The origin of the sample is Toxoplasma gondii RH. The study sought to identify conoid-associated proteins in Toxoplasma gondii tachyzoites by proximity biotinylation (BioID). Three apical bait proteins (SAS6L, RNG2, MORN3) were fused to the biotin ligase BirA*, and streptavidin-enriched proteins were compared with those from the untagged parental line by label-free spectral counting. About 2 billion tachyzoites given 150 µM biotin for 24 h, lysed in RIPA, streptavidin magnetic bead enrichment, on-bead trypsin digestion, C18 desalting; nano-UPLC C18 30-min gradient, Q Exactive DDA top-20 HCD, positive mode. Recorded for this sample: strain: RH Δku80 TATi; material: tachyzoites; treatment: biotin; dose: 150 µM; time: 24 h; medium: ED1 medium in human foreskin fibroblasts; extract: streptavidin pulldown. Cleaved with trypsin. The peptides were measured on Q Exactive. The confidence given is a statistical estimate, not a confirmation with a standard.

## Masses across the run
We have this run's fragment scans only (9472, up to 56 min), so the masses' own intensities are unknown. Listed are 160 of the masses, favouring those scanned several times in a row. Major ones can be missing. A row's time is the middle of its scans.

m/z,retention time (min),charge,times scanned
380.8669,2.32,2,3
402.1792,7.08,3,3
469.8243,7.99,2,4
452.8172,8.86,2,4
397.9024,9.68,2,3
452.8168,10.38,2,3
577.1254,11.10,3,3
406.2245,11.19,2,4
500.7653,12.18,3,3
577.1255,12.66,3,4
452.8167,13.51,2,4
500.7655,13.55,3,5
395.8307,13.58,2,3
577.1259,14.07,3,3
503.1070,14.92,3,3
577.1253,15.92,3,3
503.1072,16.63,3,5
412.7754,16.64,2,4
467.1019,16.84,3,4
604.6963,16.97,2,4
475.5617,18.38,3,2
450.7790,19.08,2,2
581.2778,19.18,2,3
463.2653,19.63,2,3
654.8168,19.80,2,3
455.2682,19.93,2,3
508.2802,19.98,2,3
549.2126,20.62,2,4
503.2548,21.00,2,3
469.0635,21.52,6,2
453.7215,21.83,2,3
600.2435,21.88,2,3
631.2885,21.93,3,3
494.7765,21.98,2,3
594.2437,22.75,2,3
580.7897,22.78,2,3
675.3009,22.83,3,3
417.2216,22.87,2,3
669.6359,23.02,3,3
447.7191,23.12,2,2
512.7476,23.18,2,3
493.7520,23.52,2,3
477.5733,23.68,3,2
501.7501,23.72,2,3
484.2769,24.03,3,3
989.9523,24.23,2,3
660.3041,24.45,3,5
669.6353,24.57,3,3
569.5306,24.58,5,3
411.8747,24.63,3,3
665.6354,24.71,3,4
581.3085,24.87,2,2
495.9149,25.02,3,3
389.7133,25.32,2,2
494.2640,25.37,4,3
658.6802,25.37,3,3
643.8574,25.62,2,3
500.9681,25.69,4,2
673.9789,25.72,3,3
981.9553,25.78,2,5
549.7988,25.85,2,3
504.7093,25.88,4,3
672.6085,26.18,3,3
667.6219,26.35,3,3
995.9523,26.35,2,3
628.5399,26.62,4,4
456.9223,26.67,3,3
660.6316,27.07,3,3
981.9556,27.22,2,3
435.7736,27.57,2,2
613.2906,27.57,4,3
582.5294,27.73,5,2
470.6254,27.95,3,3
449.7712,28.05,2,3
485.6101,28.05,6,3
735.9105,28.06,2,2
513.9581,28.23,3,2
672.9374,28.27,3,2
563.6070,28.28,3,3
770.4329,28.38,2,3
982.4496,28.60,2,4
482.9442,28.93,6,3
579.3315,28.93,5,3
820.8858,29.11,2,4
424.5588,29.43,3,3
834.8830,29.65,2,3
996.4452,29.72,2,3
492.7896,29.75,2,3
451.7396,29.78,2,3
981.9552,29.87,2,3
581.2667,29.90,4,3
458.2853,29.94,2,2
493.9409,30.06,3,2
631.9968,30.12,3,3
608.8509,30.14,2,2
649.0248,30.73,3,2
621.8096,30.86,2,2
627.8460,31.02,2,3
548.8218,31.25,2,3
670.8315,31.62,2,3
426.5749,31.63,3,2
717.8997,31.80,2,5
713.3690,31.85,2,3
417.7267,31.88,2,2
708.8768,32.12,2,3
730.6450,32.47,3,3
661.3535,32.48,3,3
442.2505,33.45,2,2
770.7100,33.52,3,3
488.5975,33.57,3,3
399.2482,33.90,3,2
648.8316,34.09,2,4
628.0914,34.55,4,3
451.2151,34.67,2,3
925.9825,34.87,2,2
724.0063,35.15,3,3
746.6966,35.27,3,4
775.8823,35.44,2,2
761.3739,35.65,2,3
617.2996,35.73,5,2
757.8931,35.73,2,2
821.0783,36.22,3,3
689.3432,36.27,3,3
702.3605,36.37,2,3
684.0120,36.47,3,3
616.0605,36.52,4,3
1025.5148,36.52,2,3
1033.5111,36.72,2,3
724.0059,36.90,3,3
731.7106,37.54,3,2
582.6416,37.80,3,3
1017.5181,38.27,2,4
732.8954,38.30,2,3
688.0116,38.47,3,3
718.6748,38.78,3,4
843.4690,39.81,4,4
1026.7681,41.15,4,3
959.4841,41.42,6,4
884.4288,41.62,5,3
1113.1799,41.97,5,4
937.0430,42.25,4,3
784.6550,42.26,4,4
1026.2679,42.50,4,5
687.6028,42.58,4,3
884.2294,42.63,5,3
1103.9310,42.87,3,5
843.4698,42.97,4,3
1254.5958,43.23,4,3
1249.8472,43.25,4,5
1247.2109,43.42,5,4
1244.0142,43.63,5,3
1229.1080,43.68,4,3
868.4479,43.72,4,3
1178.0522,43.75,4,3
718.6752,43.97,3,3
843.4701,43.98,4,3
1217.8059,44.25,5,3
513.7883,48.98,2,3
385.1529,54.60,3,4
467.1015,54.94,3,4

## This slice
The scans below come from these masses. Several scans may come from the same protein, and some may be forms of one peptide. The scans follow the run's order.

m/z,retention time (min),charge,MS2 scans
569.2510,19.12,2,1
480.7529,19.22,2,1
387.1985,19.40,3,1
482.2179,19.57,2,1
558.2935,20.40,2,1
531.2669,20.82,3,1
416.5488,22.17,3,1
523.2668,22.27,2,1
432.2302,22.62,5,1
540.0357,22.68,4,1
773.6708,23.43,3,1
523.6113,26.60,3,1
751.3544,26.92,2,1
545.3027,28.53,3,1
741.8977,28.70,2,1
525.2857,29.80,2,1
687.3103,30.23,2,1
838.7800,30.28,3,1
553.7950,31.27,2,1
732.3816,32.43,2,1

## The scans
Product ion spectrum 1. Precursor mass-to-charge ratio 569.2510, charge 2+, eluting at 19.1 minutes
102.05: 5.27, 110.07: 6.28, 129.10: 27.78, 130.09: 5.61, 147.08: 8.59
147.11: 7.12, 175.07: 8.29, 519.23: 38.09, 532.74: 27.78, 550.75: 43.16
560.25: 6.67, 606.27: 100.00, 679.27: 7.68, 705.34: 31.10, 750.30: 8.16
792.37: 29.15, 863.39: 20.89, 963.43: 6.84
Ions assigned: y4 (519.23) | y5 (606.27) | y6 (705.34) | y7 (792.37) | y9 (963.43) | b2 (175.07) | a2 (147.08) | p-H2O^2+ (560.25)
Sequence: SSGNSVSPC(cam)SR
Assignment confidence: very high, 99%
Source protein: Uncharacterized protein (BN1205_047230, B9QFY9)

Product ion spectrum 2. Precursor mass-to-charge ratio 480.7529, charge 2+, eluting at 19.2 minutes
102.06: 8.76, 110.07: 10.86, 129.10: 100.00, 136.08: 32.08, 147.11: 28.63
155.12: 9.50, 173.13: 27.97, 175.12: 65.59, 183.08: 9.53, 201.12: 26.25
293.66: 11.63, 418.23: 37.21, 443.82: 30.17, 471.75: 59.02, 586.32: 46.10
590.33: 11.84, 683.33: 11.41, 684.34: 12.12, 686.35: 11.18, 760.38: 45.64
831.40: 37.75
Ions assigned: y1 (147.11) | y4 (418.23) | y6 (586.32) | y6^2+ (293.66) | y8 (760.38) | b2 (201.12) | y1-H2O (129.10) | a2 (173.13) | p-H2O^2+ (471.75)
Sequence: LSSSPAPSSK
Assignment confidence: high, 85%
Source protein: Uncharacterized protein (BN1205_047230, B9QFY9)

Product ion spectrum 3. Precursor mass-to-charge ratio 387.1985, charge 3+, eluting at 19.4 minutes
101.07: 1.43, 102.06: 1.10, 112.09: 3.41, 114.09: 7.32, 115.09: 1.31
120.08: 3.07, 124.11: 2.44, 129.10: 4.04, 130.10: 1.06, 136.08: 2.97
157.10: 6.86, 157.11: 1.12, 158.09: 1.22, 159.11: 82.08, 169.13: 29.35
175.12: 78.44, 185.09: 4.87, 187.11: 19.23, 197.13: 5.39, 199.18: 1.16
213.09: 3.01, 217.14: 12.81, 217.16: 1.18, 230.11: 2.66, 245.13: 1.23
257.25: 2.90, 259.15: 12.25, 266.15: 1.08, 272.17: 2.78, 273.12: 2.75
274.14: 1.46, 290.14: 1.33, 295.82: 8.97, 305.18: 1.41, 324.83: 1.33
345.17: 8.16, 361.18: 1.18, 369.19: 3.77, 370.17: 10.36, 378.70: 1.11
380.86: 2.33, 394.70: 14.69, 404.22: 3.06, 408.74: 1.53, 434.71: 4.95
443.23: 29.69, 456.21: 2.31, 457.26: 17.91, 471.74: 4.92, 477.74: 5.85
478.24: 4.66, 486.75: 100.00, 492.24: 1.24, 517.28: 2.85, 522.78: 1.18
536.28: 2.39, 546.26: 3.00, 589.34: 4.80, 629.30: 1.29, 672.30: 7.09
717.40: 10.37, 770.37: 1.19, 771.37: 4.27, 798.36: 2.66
Ions assigned: y1 (175.12) | y3 (361.18) | y4 (517.28) | y4^2+ (259.15) | y6^2+ (345.17) | y7^2+ (394.70) | y8^2+ (443.23) | y8^3+ (295.82) | y9^2+ (486.75) | y9^3+ (324.83) | y10^2+ (536.28) | b2 (187.11) | b3 (274.14) | y1-H2O (157.11) | y1-NH3 (158.09) | y6-NH3 (672.30) | y7-NH3 (771.37) | y9-H2O^2+ (477.74) | y9-NH3^2+ (478.24) | a2 (159.11) | p-H2O^3+ (380.86) | int. VG-CO (129.10) | int. VG (157.10) | int. PV-CO (169.13) | int. SP (185.09) | int. PV (197.13) | E immonium (102.06) | R-NH3 immonium (112.09)
Sequence: SVSPVGDRGER selected as M+1
Assignment confidence: high, 90%
Source protein: Uncharacterized protein (BN1205_011120, B9QIC0)

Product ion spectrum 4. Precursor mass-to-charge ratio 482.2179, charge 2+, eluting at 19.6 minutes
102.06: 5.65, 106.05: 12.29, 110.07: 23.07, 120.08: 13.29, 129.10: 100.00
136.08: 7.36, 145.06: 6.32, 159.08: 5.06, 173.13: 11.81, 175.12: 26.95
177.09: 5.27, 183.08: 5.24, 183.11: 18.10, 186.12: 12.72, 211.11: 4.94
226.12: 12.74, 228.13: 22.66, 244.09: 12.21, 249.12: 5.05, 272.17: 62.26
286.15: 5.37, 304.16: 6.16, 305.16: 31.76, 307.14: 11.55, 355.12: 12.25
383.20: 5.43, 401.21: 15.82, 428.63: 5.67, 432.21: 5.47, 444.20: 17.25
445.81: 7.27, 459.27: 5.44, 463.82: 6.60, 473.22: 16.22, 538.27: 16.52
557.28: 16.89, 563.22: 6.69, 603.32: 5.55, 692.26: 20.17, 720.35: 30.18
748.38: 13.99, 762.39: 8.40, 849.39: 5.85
Ions assigned: y1 (175.12) | y2 (272.17) | y3 (401.21) | y4 (538.27) | y5^2+ (305.16) | b2 (183.08) | b4 (355.12) | b6 (563.22) | b7 (692.26) | y3-H2O (383.20) | int. AGD (244.09) | E immonium (102.06) | H immonium (110.07)
Sequence: (pyro)-QAGDAHEPR
Assignment confidence: very high, 99%
Source protein: Uncharacterized protein (BN1205_047230, B9QFY9)

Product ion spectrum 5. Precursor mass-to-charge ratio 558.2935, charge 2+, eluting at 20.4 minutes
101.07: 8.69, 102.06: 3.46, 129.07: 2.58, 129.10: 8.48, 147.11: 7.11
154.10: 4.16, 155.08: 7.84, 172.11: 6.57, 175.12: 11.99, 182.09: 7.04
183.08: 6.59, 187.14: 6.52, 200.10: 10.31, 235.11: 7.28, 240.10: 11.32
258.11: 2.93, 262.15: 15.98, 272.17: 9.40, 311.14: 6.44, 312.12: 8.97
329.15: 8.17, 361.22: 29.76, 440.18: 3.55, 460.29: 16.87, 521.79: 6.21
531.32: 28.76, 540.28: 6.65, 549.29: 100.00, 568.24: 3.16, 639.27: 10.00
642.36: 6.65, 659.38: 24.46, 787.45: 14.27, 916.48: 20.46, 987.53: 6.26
Ions assigned: y1 (175.12) | y2 (262.15) | y3 (361.22) | y4 (460.29) | y5 (531.32) | y6 (659.38) | y7 (787.45) | y8 (916.48) | y9 (987.53) | b2 (200.10) | b3 (329.15) | y6-NH3 (642.36) | b2-H2O (182.09) | b2-NH3 (183.08) | b3-H2O (311.14) | b3-NH3 (312.12) | b4-NH3 (440.18) | b5-NH3 (568.24) | b6-NH3 (639.27) | a1 (101.07) | a2 (172.11) | p-H2O^2+ (549.29) | int. EQ-H2O (240.10) | int. EQ (258.11) | E immonium (102.06)
Sequence: QAEQQAVVSR
Assignment confidence: very high, 99%
Source protein: Uncharacterized protein (BN1205_047230, B9QFY9)

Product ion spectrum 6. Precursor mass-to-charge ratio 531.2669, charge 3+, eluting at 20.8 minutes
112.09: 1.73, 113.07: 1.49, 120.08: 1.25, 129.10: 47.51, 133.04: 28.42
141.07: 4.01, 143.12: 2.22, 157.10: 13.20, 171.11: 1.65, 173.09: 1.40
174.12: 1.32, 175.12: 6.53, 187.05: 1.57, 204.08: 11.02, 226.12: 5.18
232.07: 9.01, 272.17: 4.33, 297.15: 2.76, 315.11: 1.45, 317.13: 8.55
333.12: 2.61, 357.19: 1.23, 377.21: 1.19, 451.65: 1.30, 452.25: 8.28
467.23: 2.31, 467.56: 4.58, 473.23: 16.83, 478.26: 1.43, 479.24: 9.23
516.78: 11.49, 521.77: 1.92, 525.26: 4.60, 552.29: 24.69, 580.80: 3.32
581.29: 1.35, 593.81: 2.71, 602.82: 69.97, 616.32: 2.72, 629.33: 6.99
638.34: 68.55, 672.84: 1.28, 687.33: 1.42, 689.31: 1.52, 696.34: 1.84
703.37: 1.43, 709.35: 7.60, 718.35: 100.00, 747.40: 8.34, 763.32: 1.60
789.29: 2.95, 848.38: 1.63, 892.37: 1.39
Ions assigned: y1 (175.12) | y3 (377.21) | y4 (478.26) | y7 (747.40) | y8^2+ (452.25) | y9^2+ (516.78) | y10^2+ (552.29) | y11^2+ (602.82) | y12^2+ (638.34) | y13^2+ (718.35) | y13^3+ (479.24) | b2 (157.10) | b3 (317.13) | b14^2+ (709.35) | y11-H2O^2+ (593.81) | y12-H2O^2+ (629.33) | a2 (129.10) | p-H2O^3+ (525.26) | int. AT (173.09) | int. C(cam)A-CO (204.08) | int. C(cam)A (232.07) | int. C(cam)AT-H2O (315.11) | int. C(cam)AT (333.12) | int. AER (357.19) | R-NH3 immonium (112.09) | C(cam) immonium (133.04)
Sequence: GVC(cam)ATAERPTATTTR
Assignment confidence: very high, 99%
Source protein: Uncharacterized protein (BN1205_047230, B9QFY9)

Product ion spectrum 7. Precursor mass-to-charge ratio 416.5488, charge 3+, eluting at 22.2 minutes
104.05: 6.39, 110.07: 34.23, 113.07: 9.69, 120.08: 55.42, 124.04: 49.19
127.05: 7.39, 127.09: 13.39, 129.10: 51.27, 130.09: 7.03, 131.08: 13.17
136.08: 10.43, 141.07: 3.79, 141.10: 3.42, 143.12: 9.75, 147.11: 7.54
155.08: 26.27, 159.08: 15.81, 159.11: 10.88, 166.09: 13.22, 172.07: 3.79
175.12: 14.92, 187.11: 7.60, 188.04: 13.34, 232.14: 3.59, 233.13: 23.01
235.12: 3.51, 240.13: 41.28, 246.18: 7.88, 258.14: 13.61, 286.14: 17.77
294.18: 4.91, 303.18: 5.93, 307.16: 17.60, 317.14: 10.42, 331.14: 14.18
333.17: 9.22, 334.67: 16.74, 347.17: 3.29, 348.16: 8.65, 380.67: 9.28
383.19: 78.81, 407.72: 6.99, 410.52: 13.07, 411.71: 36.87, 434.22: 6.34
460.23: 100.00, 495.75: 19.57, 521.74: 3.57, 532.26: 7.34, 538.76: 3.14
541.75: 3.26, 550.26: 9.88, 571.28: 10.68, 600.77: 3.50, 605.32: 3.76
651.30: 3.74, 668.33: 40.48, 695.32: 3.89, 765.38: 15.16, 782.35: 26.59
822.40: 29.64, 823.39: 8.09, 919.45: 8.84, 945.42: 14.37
Ions assigned: y1 (175.12) | y2 (303.18) | y3 (434.22) | y4 (571.28) | y4^2+ (286.14) | y5 (668.33) | y5^2+ (334.67) | y6 (765.38) | y6^2+ (383.19) | y7 (822.40) | y7^2+ (411.71) | y8 (919.45) | y8^2+ (460.23) | y9^2+ (495.75) | b2 (159.08) | b3 (258.14) | y5-NH3 (651.30) | b2-H2O (141.07) | b3-H2O (240.13) | a2 (131.08) | int. PG-CO (127.09) | int. PG (155.08) | int. SV-CO (159.11) | int. SV (187.11) | int. PH (235.12) | M immonium (104.05) | H immonium (110.07)
Sequence: ASVAPGPPHMQR
Assignment confidence: very high, 99%
Source protein: Uncharacterized protein (BN1205_011120, B9QIC0)
Probably co-isolated: GM(ox)PYSYYHGR/3 at m/z 416.18, with y2 (232.14) | y4 (532.26) | y5 (695.32) | y6 (782.35) | y7 (945.42)

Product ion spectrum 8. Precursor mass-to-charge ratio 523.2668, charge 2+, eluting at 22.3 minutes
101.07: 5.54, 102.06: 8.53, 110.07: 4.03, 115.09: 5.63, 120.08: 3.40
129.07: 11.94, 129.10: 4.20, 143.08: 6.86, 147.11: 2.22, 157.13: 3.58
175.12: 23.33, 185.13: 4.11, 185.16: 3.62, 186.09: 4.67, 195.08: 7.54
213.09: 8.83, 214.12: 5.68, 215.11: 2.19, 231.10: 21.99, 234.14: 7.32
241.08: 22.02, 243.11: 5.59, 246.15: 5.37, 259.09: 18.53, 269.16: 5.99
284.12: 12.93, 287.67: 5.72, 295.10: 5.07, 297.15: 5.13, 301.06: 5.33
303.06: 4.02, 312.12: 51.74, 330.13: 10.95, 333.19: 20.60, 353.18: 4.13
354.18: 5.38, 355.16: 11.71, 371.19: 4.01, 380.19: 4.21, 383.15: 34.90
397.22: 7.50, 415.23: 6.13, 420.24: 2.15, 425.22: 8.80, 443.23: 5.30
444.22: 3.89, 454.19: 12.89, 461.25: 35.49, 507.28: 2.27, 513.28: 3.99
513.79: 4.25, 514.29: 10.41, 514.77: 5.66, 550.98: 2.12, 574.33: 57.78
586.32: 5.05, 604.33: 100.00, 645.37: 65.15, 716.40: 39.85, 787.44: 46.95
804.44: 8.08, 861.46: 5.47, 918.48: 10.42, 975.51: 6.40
Ions assigned: y1 (175.12) | y2 (246.15) | y3 (333.19) | y4 (461.25) | y5 (574.33) | y5^2+ (287.67) | y6 (645.37) | y7 (716.40) | y8 (787.44) | b2 (259.09) | y4-NH3 (444.22) | b2-H2O (241.08) | b3-H2O (312.12) | b4-H2O (383.15) | b5-H2O (454.19) | a1 (102.06) | a2 (231.10) | int. AA-CO (115.09) | int. AA (143.08) | int. AL-CO (157.13) | int. AL (185.13) | int. AAA (214.12) | Q immonium (101.07)
Sequence: EEAAALQSAR
Assignment confidence: very high, 99%
Source protein: Uncharacterized protein (BN1205_047230, B9QFY9)

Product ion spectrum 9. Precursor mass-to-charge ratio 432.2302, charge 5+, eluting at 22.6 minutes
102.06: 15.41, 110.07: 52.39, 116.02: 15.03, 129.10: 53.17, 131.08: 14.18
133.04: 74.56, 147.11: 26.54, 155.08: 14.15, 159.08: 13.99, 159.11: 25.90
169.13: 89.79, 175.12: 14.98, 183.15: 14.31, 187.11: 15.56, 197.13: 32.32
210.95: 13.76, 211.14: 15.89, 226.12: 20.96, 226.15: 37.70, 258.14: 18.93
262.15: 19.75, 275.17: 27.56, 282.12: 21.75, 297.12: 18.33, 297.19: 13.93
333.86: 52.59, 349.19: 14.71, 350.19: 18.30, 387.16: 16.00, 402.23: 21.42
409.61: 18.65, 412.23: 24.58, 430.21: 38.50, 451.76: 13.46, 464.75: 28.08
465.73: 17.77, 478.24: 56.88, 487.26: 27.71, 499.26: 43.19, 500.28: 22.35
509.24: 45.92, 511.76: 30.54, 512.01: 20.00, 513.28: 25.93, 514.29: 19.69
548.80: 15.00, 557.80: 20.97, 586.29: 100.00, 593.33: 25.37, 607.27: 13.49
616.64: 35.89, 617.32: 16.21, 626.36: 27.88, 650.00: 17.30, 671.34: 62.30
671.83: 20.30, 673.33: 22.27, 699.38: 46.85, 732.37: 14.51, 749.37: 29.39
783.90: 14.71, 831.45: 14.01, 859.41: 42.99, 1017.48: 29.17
Ions assigned: y1 (147.11) | y2 (275.17) | y3 (412.23) | y4 (499.26) | y5 (586.29) | y6 (699.38) | y6^2+ (350.19) | y7 (859.41) | y7^2+ (430.21) | y8^2+ (465.73) | y9 (1017.48) | y9^2+ (509.24) | y13^2+ (671.34) | y15^2+ (783.90) | y18^3+ (616.64) | y20^5+ (409.61) | b2 (211.14) | y1-H2O (129.10) | y2-NH3 (258.14) | a2 (183.15) | int. PGA (226.12) | int. SGH (282.12) | int. PVSGH (478.24) | H immonium (110.07) | C(cam) immonium (133.04)
Sequence: LPVSGHPKPGAVSAC(cam)LSSHQK
Assignment confidence: very high, 99%
Source protein: Uncharacterized protein (BN1205_011120, B9QIC0)

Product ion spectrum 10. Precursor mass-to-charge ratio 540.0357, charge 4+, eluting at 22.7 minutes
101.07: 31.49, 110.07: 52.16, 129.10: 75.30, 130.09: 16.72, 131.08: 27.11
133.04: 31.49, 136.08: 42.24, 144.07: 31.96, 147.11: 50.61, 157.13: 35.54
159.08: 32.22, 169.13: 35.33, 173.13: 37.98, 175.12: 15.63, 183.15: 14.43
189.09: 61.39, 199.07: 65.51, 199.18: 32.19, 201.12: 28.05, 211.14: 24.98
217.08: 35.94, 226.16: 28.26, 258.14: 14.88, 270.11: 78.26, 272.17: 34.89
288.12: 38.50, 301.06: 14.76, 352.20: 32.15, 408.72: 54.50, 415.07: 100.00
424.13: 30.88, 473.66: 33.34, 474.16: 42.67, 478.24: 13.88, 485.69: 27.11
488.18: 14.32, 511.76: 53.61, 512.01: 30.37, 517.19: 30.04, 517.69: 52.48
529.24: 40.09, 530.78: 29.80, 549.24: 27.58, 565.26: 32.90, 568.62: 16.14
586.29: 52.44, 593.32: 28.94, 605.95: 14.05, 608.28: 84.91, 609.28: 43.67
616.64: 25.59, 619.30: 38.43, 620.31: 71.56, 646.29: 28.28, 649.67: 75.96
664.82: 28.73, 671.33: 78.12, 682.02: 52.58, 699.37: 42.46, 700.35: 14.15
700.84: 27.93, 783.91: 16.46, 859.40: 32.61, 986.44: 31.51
Same neutral mass as scan 9, in a different charge state and at about the same time. Shared peaks include scan 9's b2, y1, y5, y6, y7, y13^2+, y15^2+ and y18^3+.
Ions assigned: y1 (147.11) | y5 (586.29) | y6 (699.37) | y7 (859.40) | y13^2+ (671.33) | y15^2+ (783.91) | y16^3+ (568.62) | y18^3+ (616.64) | y19^3+ (649.67) | y20^3+ (682.02) | y20^4+ (511.76) | b2 (211.14) | y1-H2O (129.10) | y1-NH3 (130.09) | y2-NH3 (258.14) | a2 (183.15) | int. PVSGH (478.24) | Q immonium (101.07) | H immonium (110.07) | C(cam) immonium (133.04) | y20^4+ isotope (512.01)
Sequence: LPVSGHPKPGAVSAC(cam)LSSHQK
Assignment confidence: very high, 99%
Source protein: Uncharacterized protein (BN1205_011120, B9QIC0)

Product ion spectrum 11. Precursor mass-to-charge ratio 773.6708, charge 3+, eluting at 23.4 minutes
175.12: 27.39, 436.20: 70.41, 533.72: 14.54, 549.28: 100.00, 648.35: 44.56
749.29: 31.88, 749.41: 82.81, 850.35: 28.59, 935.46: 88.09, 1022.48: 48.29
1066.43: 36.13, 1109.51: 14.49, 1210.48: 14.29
Ions assigned: y1 (175.12) | y3 (436.20) | y4 (549.28) | y5 (648.35) | y6 (749.41) | y8 (935.46) | y9 (1022.48) | y10 (1109.51) | b7 (749.29) | b8 (850.35) | b10 (1066.43) | b10^2+ (533.72) | b12 (1210.48)
Sequence: SRDSSTDTTDSGSSGETVIC(cam)TR
Assignment confidence: very high, 99%
Source protein: Uncharacterized protein (BN1205_011120, B9QIC0)

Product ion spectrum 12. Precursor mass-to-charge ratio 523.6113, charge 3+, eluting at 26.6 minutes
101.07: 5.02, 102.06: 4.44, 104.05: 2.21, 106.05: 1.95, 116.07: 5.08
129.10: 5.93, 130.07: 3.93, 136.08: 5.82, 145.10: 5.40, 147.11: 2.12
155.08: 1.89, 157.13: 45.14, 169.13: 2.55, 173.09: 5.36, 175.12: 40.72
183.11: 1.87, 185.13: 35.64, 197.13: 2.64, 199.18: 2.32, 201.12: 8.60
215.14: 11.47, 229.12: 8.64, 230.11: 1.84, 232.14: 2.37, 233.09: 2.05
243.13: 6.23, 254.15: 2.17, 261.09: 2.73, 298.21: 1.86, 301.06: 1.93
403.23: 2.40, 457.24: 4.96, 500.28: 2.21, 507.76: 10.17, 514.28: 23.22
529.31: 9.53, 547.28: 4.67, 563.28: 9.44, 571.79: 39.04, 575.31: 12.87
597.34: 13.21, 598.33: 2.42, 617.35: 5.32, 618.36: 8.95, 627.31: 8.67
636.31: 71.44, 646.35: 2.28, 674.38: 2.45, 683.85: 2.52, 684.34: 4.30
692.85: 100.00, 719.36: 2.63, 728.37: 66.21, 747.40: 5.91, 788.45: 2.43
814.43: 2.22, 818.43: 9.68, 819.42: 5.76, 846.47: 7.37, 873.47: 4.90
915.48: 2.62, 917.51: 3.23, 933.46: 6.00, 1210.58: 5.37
Ions assigned: y1 (175.12) | y3 (403.23) | y4 (500.28) | y5 (597.34) | y7^2+ (457.24) | y8^2+ (507.76) | y9^2+ (571.79) | y10^2+ (636.31) | y11^2+ (692.85) | y12^2+ (728.37) | b2 (185.13) | b3 (298.21) | y9-NH3^2+ (563.28) | y10-H2O^2+ (627.31) | y11-H2O^2+ (683.85) | y11-NH3^2+ (684.34) | y12-H2O^2+ (719.36) | a2 (157.13) | int. LD-CO (201.12) | int. IE-CO (215.14) | int. LD (229.12) | int. QT (230.11) | int. IE (243.13) | Q immonium (101.07) | E immonium (102.06)
Sequence: LAIEQTC(cam)RPPLDR
Assignment confidence: very high, 99%
Source protein: Uncharacterized protein (BN1205_011120, B9QIC0)

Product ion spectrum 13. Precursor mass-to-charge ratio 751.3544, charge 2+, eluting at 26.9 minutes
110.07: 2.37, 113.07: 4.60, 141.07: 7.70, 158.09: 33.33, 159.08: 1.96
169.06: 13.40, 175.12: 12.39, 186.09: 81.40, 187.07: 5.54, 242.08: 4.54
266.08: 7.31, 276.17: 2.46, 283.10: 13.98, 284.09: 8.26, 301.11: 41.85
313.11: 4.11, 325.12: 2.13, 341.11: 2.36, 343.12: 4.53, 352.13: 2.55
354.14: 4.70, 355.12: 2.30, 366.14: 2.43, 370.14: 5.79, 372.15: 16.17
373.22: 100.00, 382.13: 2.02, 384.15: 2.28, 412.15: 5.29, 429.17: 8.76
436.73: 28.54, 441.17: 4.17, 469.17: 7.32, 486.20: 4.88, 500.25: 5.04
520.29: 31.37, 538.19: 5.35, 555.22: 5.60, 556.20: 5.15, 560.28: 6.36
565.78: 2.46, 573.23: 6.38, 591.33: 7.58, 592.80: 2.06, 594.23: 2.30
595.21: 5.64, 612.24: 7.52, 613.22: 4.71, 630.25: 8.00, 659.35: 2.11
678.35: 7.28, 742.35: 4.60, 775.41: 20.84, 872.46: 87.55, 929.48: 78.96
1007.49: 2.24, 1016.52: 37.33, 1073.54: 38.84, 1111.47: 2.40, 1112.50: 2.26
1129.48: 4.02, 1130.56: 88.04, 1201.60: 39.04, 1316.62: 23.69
Ions assigned: y1 (175.12) | y2 (276.17) | y3 (373.22) | y4 (520.29) | y5 (591.33) | y6 (678.35) | y7 (775.41) | y8 (872.46) | y8^2+ (436.73) | y9 (929.48) | y10 (1016.52) | y11 (1073.54) | y12 (1130.56) | y12^2+ (565.78) | y13 (1201.60) | y14 (1316.62) | b2 (186.09) | b3 (301.11) | b4 (372.15) | b5 (429.17) | b6 (486.20) | b7 (573.23) | b8 (630.25) | y10-NH3^2+ (500.25) | b2-NH3 (169.06) | b3-H2O (283.10) | b3-NH3 (284.09) | b4-H2O (354.14) | b4-NH3 (355.12) | b5-NH3 (412.15) | b6-NH3 (469.17) | b7-H2O (555.22) | b7-NH3 (556.20) | b8-H2O (612.24) | b8-NH3 (613.22) | a2 (158.09) | p-H2O^2+ (742.35) | int. SA-H2O (141.07) | int. SA (159.08) | int. AD (187.07)
Sequence: NADAGGSGPPSAFPTR
Assignment confidence: very high, 99%
Source protein: Uncharacterized protein (BN1205_011120, B9QIC0)

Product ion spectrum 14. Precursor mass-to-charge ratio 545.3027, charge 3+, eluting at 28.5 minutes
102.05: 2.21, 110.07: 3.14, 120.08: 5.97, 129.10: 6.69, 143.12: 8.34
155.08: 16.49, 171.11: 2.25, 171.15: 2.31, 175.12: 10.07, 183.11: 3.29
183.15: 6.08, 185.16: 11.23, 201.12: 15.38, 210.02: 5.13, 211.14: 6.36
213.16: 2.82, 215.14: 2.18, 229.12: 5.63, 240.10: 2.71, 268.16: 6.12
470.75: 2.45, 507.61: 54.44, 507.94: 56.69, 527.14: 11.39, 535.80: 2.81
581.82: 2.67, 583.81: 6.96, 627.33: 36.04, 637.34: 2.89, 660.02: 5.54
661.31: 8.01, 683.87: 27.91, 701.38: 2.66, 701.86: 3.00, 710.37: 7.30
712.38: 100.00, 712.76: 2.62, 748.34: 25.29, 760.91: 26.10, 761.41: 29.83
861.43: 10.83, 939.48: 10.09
Ions assigned: y1 (175.12) | y8 (939.48) | y10^2+ (583.81) | y11^2+ (627.33) | y12^2+ (683.87) | y13^2+ (712.38) | y14^2+ (760.91) | y14^3+ (507.61) | b2 (211.14) | b3 (268.16) | a2 (183.15) | int. GL-CO (143.12) | int. PG (155.08) | int. GL (171.11) | int. LS-H2O (183.11) | int. LS (201.12) | y14^3+ isotope (507.94) | y14^2+ isotope (761.41)
Sequence: LPGLSARPPAGQQWR
Assignment confidence: very high, 99%
Source protein: Uncharacterized protein (BN1205_011120, B9QIC0)

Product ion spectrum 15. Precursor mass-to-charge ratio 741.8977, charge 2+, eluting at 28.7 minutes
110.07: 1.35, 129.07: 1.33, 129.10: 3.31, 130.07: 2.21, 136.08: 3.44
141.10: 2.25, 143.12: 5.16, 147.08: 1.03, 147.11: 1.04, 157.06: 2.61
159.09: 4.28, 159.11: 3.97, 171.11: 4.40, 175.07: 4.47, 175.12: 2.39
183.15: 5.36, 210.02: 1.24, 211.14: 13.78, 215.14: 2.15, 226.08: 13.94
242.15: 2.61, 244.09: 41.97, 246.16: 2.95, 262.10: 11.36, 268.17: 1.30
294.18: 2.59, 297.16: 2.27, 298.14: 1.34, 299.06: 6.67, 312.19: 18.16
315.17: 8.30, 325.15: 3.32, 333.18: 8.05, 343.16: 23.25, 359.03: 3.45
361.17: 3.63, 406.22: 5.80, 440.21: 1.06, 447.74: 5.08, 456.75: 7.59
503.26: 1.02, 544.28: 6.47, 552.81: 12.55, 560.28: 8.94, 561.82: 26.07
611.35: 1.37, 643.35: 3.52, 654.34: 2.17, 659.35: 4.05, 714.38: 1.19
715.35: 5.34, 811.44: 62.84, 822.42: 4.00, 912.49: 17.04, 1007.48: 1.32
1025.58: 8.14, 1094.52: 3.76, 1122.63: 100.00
Ions assigned: y1 (175.12) | y6 (544.28) | y7 (643.35) | y8 (714.38) | y9 (811.44) | y9^2+ (406.22) | y10 (912.49) | y10^2+ (456.75) | y11 (1025.58) | y12 (1122.63) | y12^2+ (561.82) | y13^2+ (611.35) | b2 (175.07) | b3 (262.10) | b4 (361.17) | y10-H2O^2+ (447.74) | y12-H2O^2+ (552.81) | b2-H2O (157.06) | b3-H2O (244.09) | b4-H2O (343.16) | b5-H2O (440.21) | b7-H2O (654.34) | a2 (147.08) | a4 (333.18) | int. GA (129.07) | int. AV-CO (143.12) | int. AV (171.11) | int. PL-CO (183.15) | int. PL (211.14) | int. LT (215.14) | int. PAV (268.17) | int. PLT-H2O (294.18) | int. PLT (312.19) | int. VGAS (315.17)
Sequence: SSSVPLTPAVGASGPR
Assignment confidence: very high, 99%
Source protein: Uncharacterized protein (BN1205_047230, B9QFY9)

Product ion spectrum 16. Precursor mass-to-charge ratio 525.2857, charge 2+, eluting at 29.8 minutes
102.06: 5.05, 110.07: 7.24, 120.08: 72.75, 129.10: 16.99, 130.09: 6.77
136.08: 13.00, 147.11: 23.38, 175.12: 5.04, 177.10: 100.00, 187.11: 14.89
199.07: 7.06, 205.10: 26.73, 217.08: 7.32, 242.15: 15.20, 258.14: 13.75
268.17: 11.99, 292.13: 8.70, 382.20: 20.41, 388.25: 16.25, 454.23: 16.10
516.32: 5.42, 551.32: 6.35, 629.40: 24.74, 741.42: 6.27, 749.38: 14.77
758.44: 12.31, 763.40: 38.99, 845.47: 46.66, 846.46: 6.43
Ions assigned: y1 (147.11) | y3 (388.25) | y4 (516.32) | y5 (629.40) | y6 (758.44) | y7 (845.47) | b2 (205.10) | b3 (292.13) | y1-H2O (129.10) | y1-NH3 (130.09) | y2-NH3 (258.14) | y6-NH3 (741.42) | a2 (177.10) | int. SE-H2O (199.07) | int. SE (217.08) | int. LQ (242.15) | E immonium (102.06) | F immonium (120.08)
Sequence: GFSELQLQK
Assignment confidence: very high, 99%
Source protein: Uncharacterized protein (BN1205_047230, B9QFY9)

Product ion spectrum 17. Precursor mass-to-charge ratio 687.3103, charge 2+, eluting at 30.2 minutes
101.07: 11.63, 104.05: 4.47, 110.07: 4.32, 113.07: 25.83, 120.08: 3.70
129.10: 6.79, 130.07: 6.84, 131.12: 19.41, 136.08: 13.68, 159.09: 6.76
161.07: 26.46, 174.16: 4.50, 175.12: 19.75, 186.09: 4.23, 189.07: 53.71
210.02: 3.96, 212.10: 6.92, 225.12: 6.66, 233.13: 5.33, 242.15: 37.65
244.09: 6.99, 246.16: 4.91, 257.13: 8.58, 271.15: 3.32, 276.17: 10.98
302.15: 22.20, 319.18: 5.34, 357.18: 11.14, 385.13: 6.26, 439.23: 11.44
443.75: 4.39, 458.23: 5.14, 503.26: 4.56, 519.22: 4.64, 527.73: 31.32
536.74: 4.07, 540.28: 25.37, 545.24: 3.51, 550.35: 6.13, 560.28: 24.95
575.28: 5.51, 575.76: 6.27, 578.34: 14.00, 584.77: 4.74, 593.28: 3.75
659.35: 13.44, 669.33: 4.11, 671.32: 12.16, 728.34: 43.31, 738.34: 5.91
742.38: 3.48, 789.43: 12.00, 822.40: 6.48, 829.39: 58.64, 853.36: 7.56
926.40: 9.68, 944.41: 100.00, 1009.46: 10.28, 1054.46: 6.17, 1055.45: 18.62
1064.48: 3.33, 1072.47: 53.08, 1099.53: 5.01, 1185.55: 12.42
Ions assigned: y1 (175.12) | y2 (276.17) | y3 (439.23) | y4 (540.28) | y5 (671.32) | y6 (728.34) | y7 (829.39) | y8 (944.41) | y9 (1072.47) | y9^2+ (536.74) | y10 (1185.55) | y10^2+ (593.28) | b2 (189.07) | b3 (302.15) | b5 (545.24) | y8-H2O (926.40) | y9-H2O (1054.46) | y9-NH3 (1055.45) | y9-H2O^2+ (527.73) | y10-NH3^2+ (584.77) | a2 (161.07) | int. LQ (242.15) | int. QD (244.09) | int. LQD (357.18) | Q immonium (101.07) | M immonium (104.05) | Y immonium (136.08)
Sequence: GMLQDTGMTYTR
Assignment confidence: very high, 99%
Source protein: Uncharacterized protein (BN1205_011120, B9QIC0)

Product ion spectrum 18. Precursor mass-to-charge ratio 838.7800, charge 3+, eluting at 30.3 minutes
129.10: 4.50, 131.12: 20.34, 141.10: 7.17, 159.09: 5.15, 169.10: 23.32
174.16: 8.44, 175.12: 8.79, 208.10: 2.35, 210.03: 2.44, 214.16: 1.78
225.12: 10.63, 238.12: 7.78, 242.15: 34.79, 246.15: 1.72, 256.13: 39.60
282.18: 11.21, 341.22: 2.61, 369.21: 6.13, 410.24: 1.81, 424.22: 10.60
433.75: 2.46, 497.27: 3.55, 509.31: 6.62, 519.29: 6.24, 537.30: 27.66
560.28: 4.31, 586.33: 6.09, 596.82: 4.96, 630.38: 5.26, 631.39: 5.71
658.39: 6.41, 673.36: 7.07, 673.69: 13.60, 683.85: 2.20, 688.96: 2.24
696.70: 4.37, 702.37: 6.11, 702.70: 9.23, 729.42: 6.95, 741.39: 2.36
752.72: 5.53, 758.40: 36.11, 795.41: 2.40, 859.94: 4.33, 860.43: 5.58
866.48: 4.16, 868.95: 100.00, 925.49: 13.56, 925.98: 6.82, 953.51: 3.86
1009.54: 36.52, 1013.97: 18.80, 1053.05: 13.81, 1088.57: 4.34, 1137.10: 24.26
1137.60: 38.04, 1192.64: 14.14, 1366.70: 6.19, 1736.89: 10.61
Ions assigned: y1 (175.12) | y6 (658.39) | y7 (729.42) | y8 (866.48) | y8^2+ (433.75) | y9 (953.51) | y12 (1192.64) | y12^2+ (596.82) | y14 (1366.70) | y14^2+ (683.85) | y18 (1736.89) | y18^2+ (868.95) | y19^2+ (925.49) | y21^2+ (1009.54) | y22^2+ (1053.05) | y23^2+ (1088.57) | y24^2+ (1137.10) | y24^3+ (758.40) | b2 (242.15) | b4 (410.24) | b5 (497.27) | y18-H2O^2+ (859.94) | y18-NH3^2+ (860.43) | b2-NH3 (225.12) | a2 (214.16) | int. PA-CO (141.10) | int. PA (169.10) | int. PAS-H2O (238.12) | int. PAS (256.13) | int. PAL (282.18) | int. SPAL (369.21) | int. PASPA (424.22) | int. PASPAL (537.30) | y24^2+ isotope (1137.60)
Sequence: LQPASPALPSSVSSPAASHASSPLVR
Assignment confidence: very high, 99%
Source protein: Uncharacterized protein (BN1205_047230, B9QFY9)

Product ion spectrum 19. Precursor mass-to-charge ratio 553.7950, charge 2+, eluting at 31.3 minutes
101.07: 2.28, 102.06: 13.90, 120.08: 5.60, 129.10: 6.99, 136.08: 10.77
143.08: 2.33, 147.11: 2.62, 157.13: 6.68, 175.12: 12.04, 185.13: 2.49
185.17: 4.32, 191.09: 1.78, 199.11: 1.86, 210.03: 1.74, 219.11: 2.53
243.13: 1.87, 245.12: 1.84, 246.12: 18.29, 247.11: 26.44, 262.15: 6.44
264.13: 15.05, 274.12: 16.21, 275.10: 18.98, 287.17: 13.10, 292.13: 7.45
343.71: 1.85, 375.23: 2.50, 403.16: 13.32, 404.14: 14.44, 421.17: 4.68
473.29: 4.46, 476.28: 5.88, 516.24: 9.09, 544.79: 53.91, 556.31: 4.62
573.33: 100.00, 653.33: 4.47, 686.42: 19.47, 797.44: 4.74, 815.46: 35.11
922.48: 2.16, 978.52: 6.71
Ions assigned: y1 (175.12) | y2 (262.15) | y3 (375.23) | y4 (476.28) | y5 (573.33) | y5^2+ (287.17) | y6 (686.42) | y6^2+ (343.71) | y7 (815.46) | y8 (978.52) | b2 (292.13) | b3 (421.17) | y2-NH3 (245.12) | y5-NH3 (556.31) | b2-H2O (274.12) | b2-NH3 (275.10) | b3-H2O (403.16) | b3-NH3 (404.14) | b4-H2O (516.24) | a1 (101.07) | a2 (264.13) | p-H2O^2+ (544.79) | int. PT (199.11) | int. EL (243.13) | E immonium (102.06) | Y immonium (136.08)
Sequence: QYELPTISR
Assignment confidence: very high, 99%
Source protein: Uncharacterized protein (BN1205_011120, B9QIC0)

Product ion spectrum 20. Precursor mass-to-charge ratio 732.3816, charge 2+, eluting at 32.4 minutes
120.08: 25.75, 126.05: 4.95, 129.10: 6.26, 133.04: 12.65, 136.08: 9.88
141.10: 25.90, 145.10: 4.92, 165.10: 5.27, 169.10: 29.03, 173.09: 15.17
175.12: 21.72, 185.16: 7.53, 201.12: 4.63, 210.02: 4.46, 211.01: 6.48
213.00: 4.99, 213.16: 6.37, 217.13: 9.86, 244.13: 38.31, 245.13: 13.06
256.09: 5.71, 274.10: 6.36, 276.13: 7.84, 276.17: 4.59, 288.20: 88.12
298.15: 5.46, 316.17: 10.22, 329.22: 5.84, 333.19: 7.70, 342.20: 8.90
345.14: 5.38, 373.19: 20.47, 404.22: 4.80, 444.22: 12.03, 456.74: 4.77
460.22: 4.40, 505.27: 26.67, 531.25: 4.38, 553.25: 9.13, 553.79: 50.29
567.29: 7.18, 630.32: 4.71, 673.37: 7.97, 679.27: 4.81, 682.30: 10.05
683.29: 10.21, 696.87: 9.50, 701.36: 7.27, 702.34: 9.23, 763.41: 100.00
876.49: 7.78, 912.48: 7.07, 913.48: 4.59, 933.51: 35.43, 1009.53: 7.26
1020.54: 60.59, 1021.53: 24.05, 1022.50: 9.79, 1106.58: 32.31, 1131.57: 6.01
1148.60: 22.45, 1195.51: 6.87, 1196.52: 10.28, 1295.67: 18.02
Ions assigned: y1 (175.12) | y2 (276.17) | y3 (404.22) | y4 (567.29) | y6 (763.41) | y7 (876.49) | y8 (933.51) | y9 (1020.54) | y10 (1148.60) | y11 (1295.67) | y12^2+ (696.87) | b2 (169.10) | b3 (316.17) | b4 (444.22) | b5 (531.25) | b7 (701.36) | y10-NH3 (1131.57) | b3-H2O (298.15) | a2 (141.10) | a7 (673.37) | int. PF-CO (217.13) | int. PF (245.13) | int. FQ (276.13) | int. PFQ (373.19) | int. PFQS (460.22) | int. PFQSGL (630.32) | F immonium (120.08) | Y immonium (136.08)
Sequence: APFQSGLPVYQTR
Assignment confidence: very high, 99%
Source protein: Uncharacterized protein (BN1205_011120, B9QIC0)

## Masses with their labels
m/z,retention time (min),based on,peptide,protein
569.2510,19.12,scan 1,SSGNSVSPC(cam)SR,Uncharacterized protein (B9QFY9)
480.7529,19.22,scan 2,LSSSPAPSSK,Uncharacterized protein (B9QFY9)
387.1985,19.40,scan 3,SVSPVGDRGER selected as M+1,Uncharacterized protein (B9QIC0)
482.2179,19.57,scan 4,(pyro)-QAGDAHEPR,Uncharacterized protein (B9QFY9)
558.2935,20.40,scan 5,QAEQQAVVSR,Uncharacterized protein (B9QFY9)
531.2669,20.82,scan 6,GVC(cam)ATAERPTATTTR,Uncharacterized protein (B9QFY9)
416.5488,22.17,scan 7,ASVAPGPPHMQR,Uncharacterized protein (B9QIC0)
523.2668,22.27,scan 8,EEAAALQSAR,Uncharacterized protein (B9QFY9)
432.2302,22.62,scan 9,LPVSGHPKPGAVSAC(cam)LSSHQK,Uncharacterized protein (B9QIC0)
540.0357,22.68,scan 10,LPVSGHPKPGAVSAC(cam)LSSHQK,Uncharacterized protein (B9QIC0)
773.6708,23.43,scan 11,SRDSSTDTTDSGSSGETVIC(cam)TR,Uncharacterized protein (B9QIC0)
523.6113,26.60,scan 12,LAIEQTC(cam)RPPLDR,Uncharacterized protein (B9QIC0)
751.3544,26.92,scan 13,NADAGGSGPPSAFPTR,Uncharacterized protein (B9QIC0)
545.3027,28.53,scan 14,LPGLSARPPAGQQWR,Uncharacterized protein (B9QIC0)
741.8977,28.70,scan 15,SSSVPLTPAVGASGPR,Uncharacterized protein (B9QFY9)
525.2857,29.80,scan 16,GFSELQLQK,Uncharacterized protein (B9QFY9)
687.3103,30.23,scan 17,GMLQDTGMTYTR,Uncharacterized protein (B9QIC0)
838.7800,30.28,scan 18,LQPASPALPSSVSSPAASHASSPLVR,Uncharacterized protein (B9QFY9)
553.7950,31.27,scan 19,QYELPTISR,Uncharacterized protein (B9QIC0)
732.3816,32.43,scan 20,APFQSGLPVYQTR,Uncharacterized protein (B9QIC0)

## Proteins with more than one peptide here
- Scans 1, 2, 4, 5, 6, 8, 15, 16 and 18: 9 peptides of Uncharacterized protein (BN1205_047230, B9QFY9). These scans cover residues 45-53, 170-180, 273-282, 313-322, 377-385, 407-457 and 637-652 of its 1148 residues.
- Scans 3, 7, 9, 10, 11, 12, 13, 14, 17, 19 and 20: 10 peptides of Uncharacterized protein (BN1205_011120, B9QIC0). These scans cover residues 24-45, 65-77, 213-233, 507-521, 545-590, 615-625 and 666-681 of its 752 residues.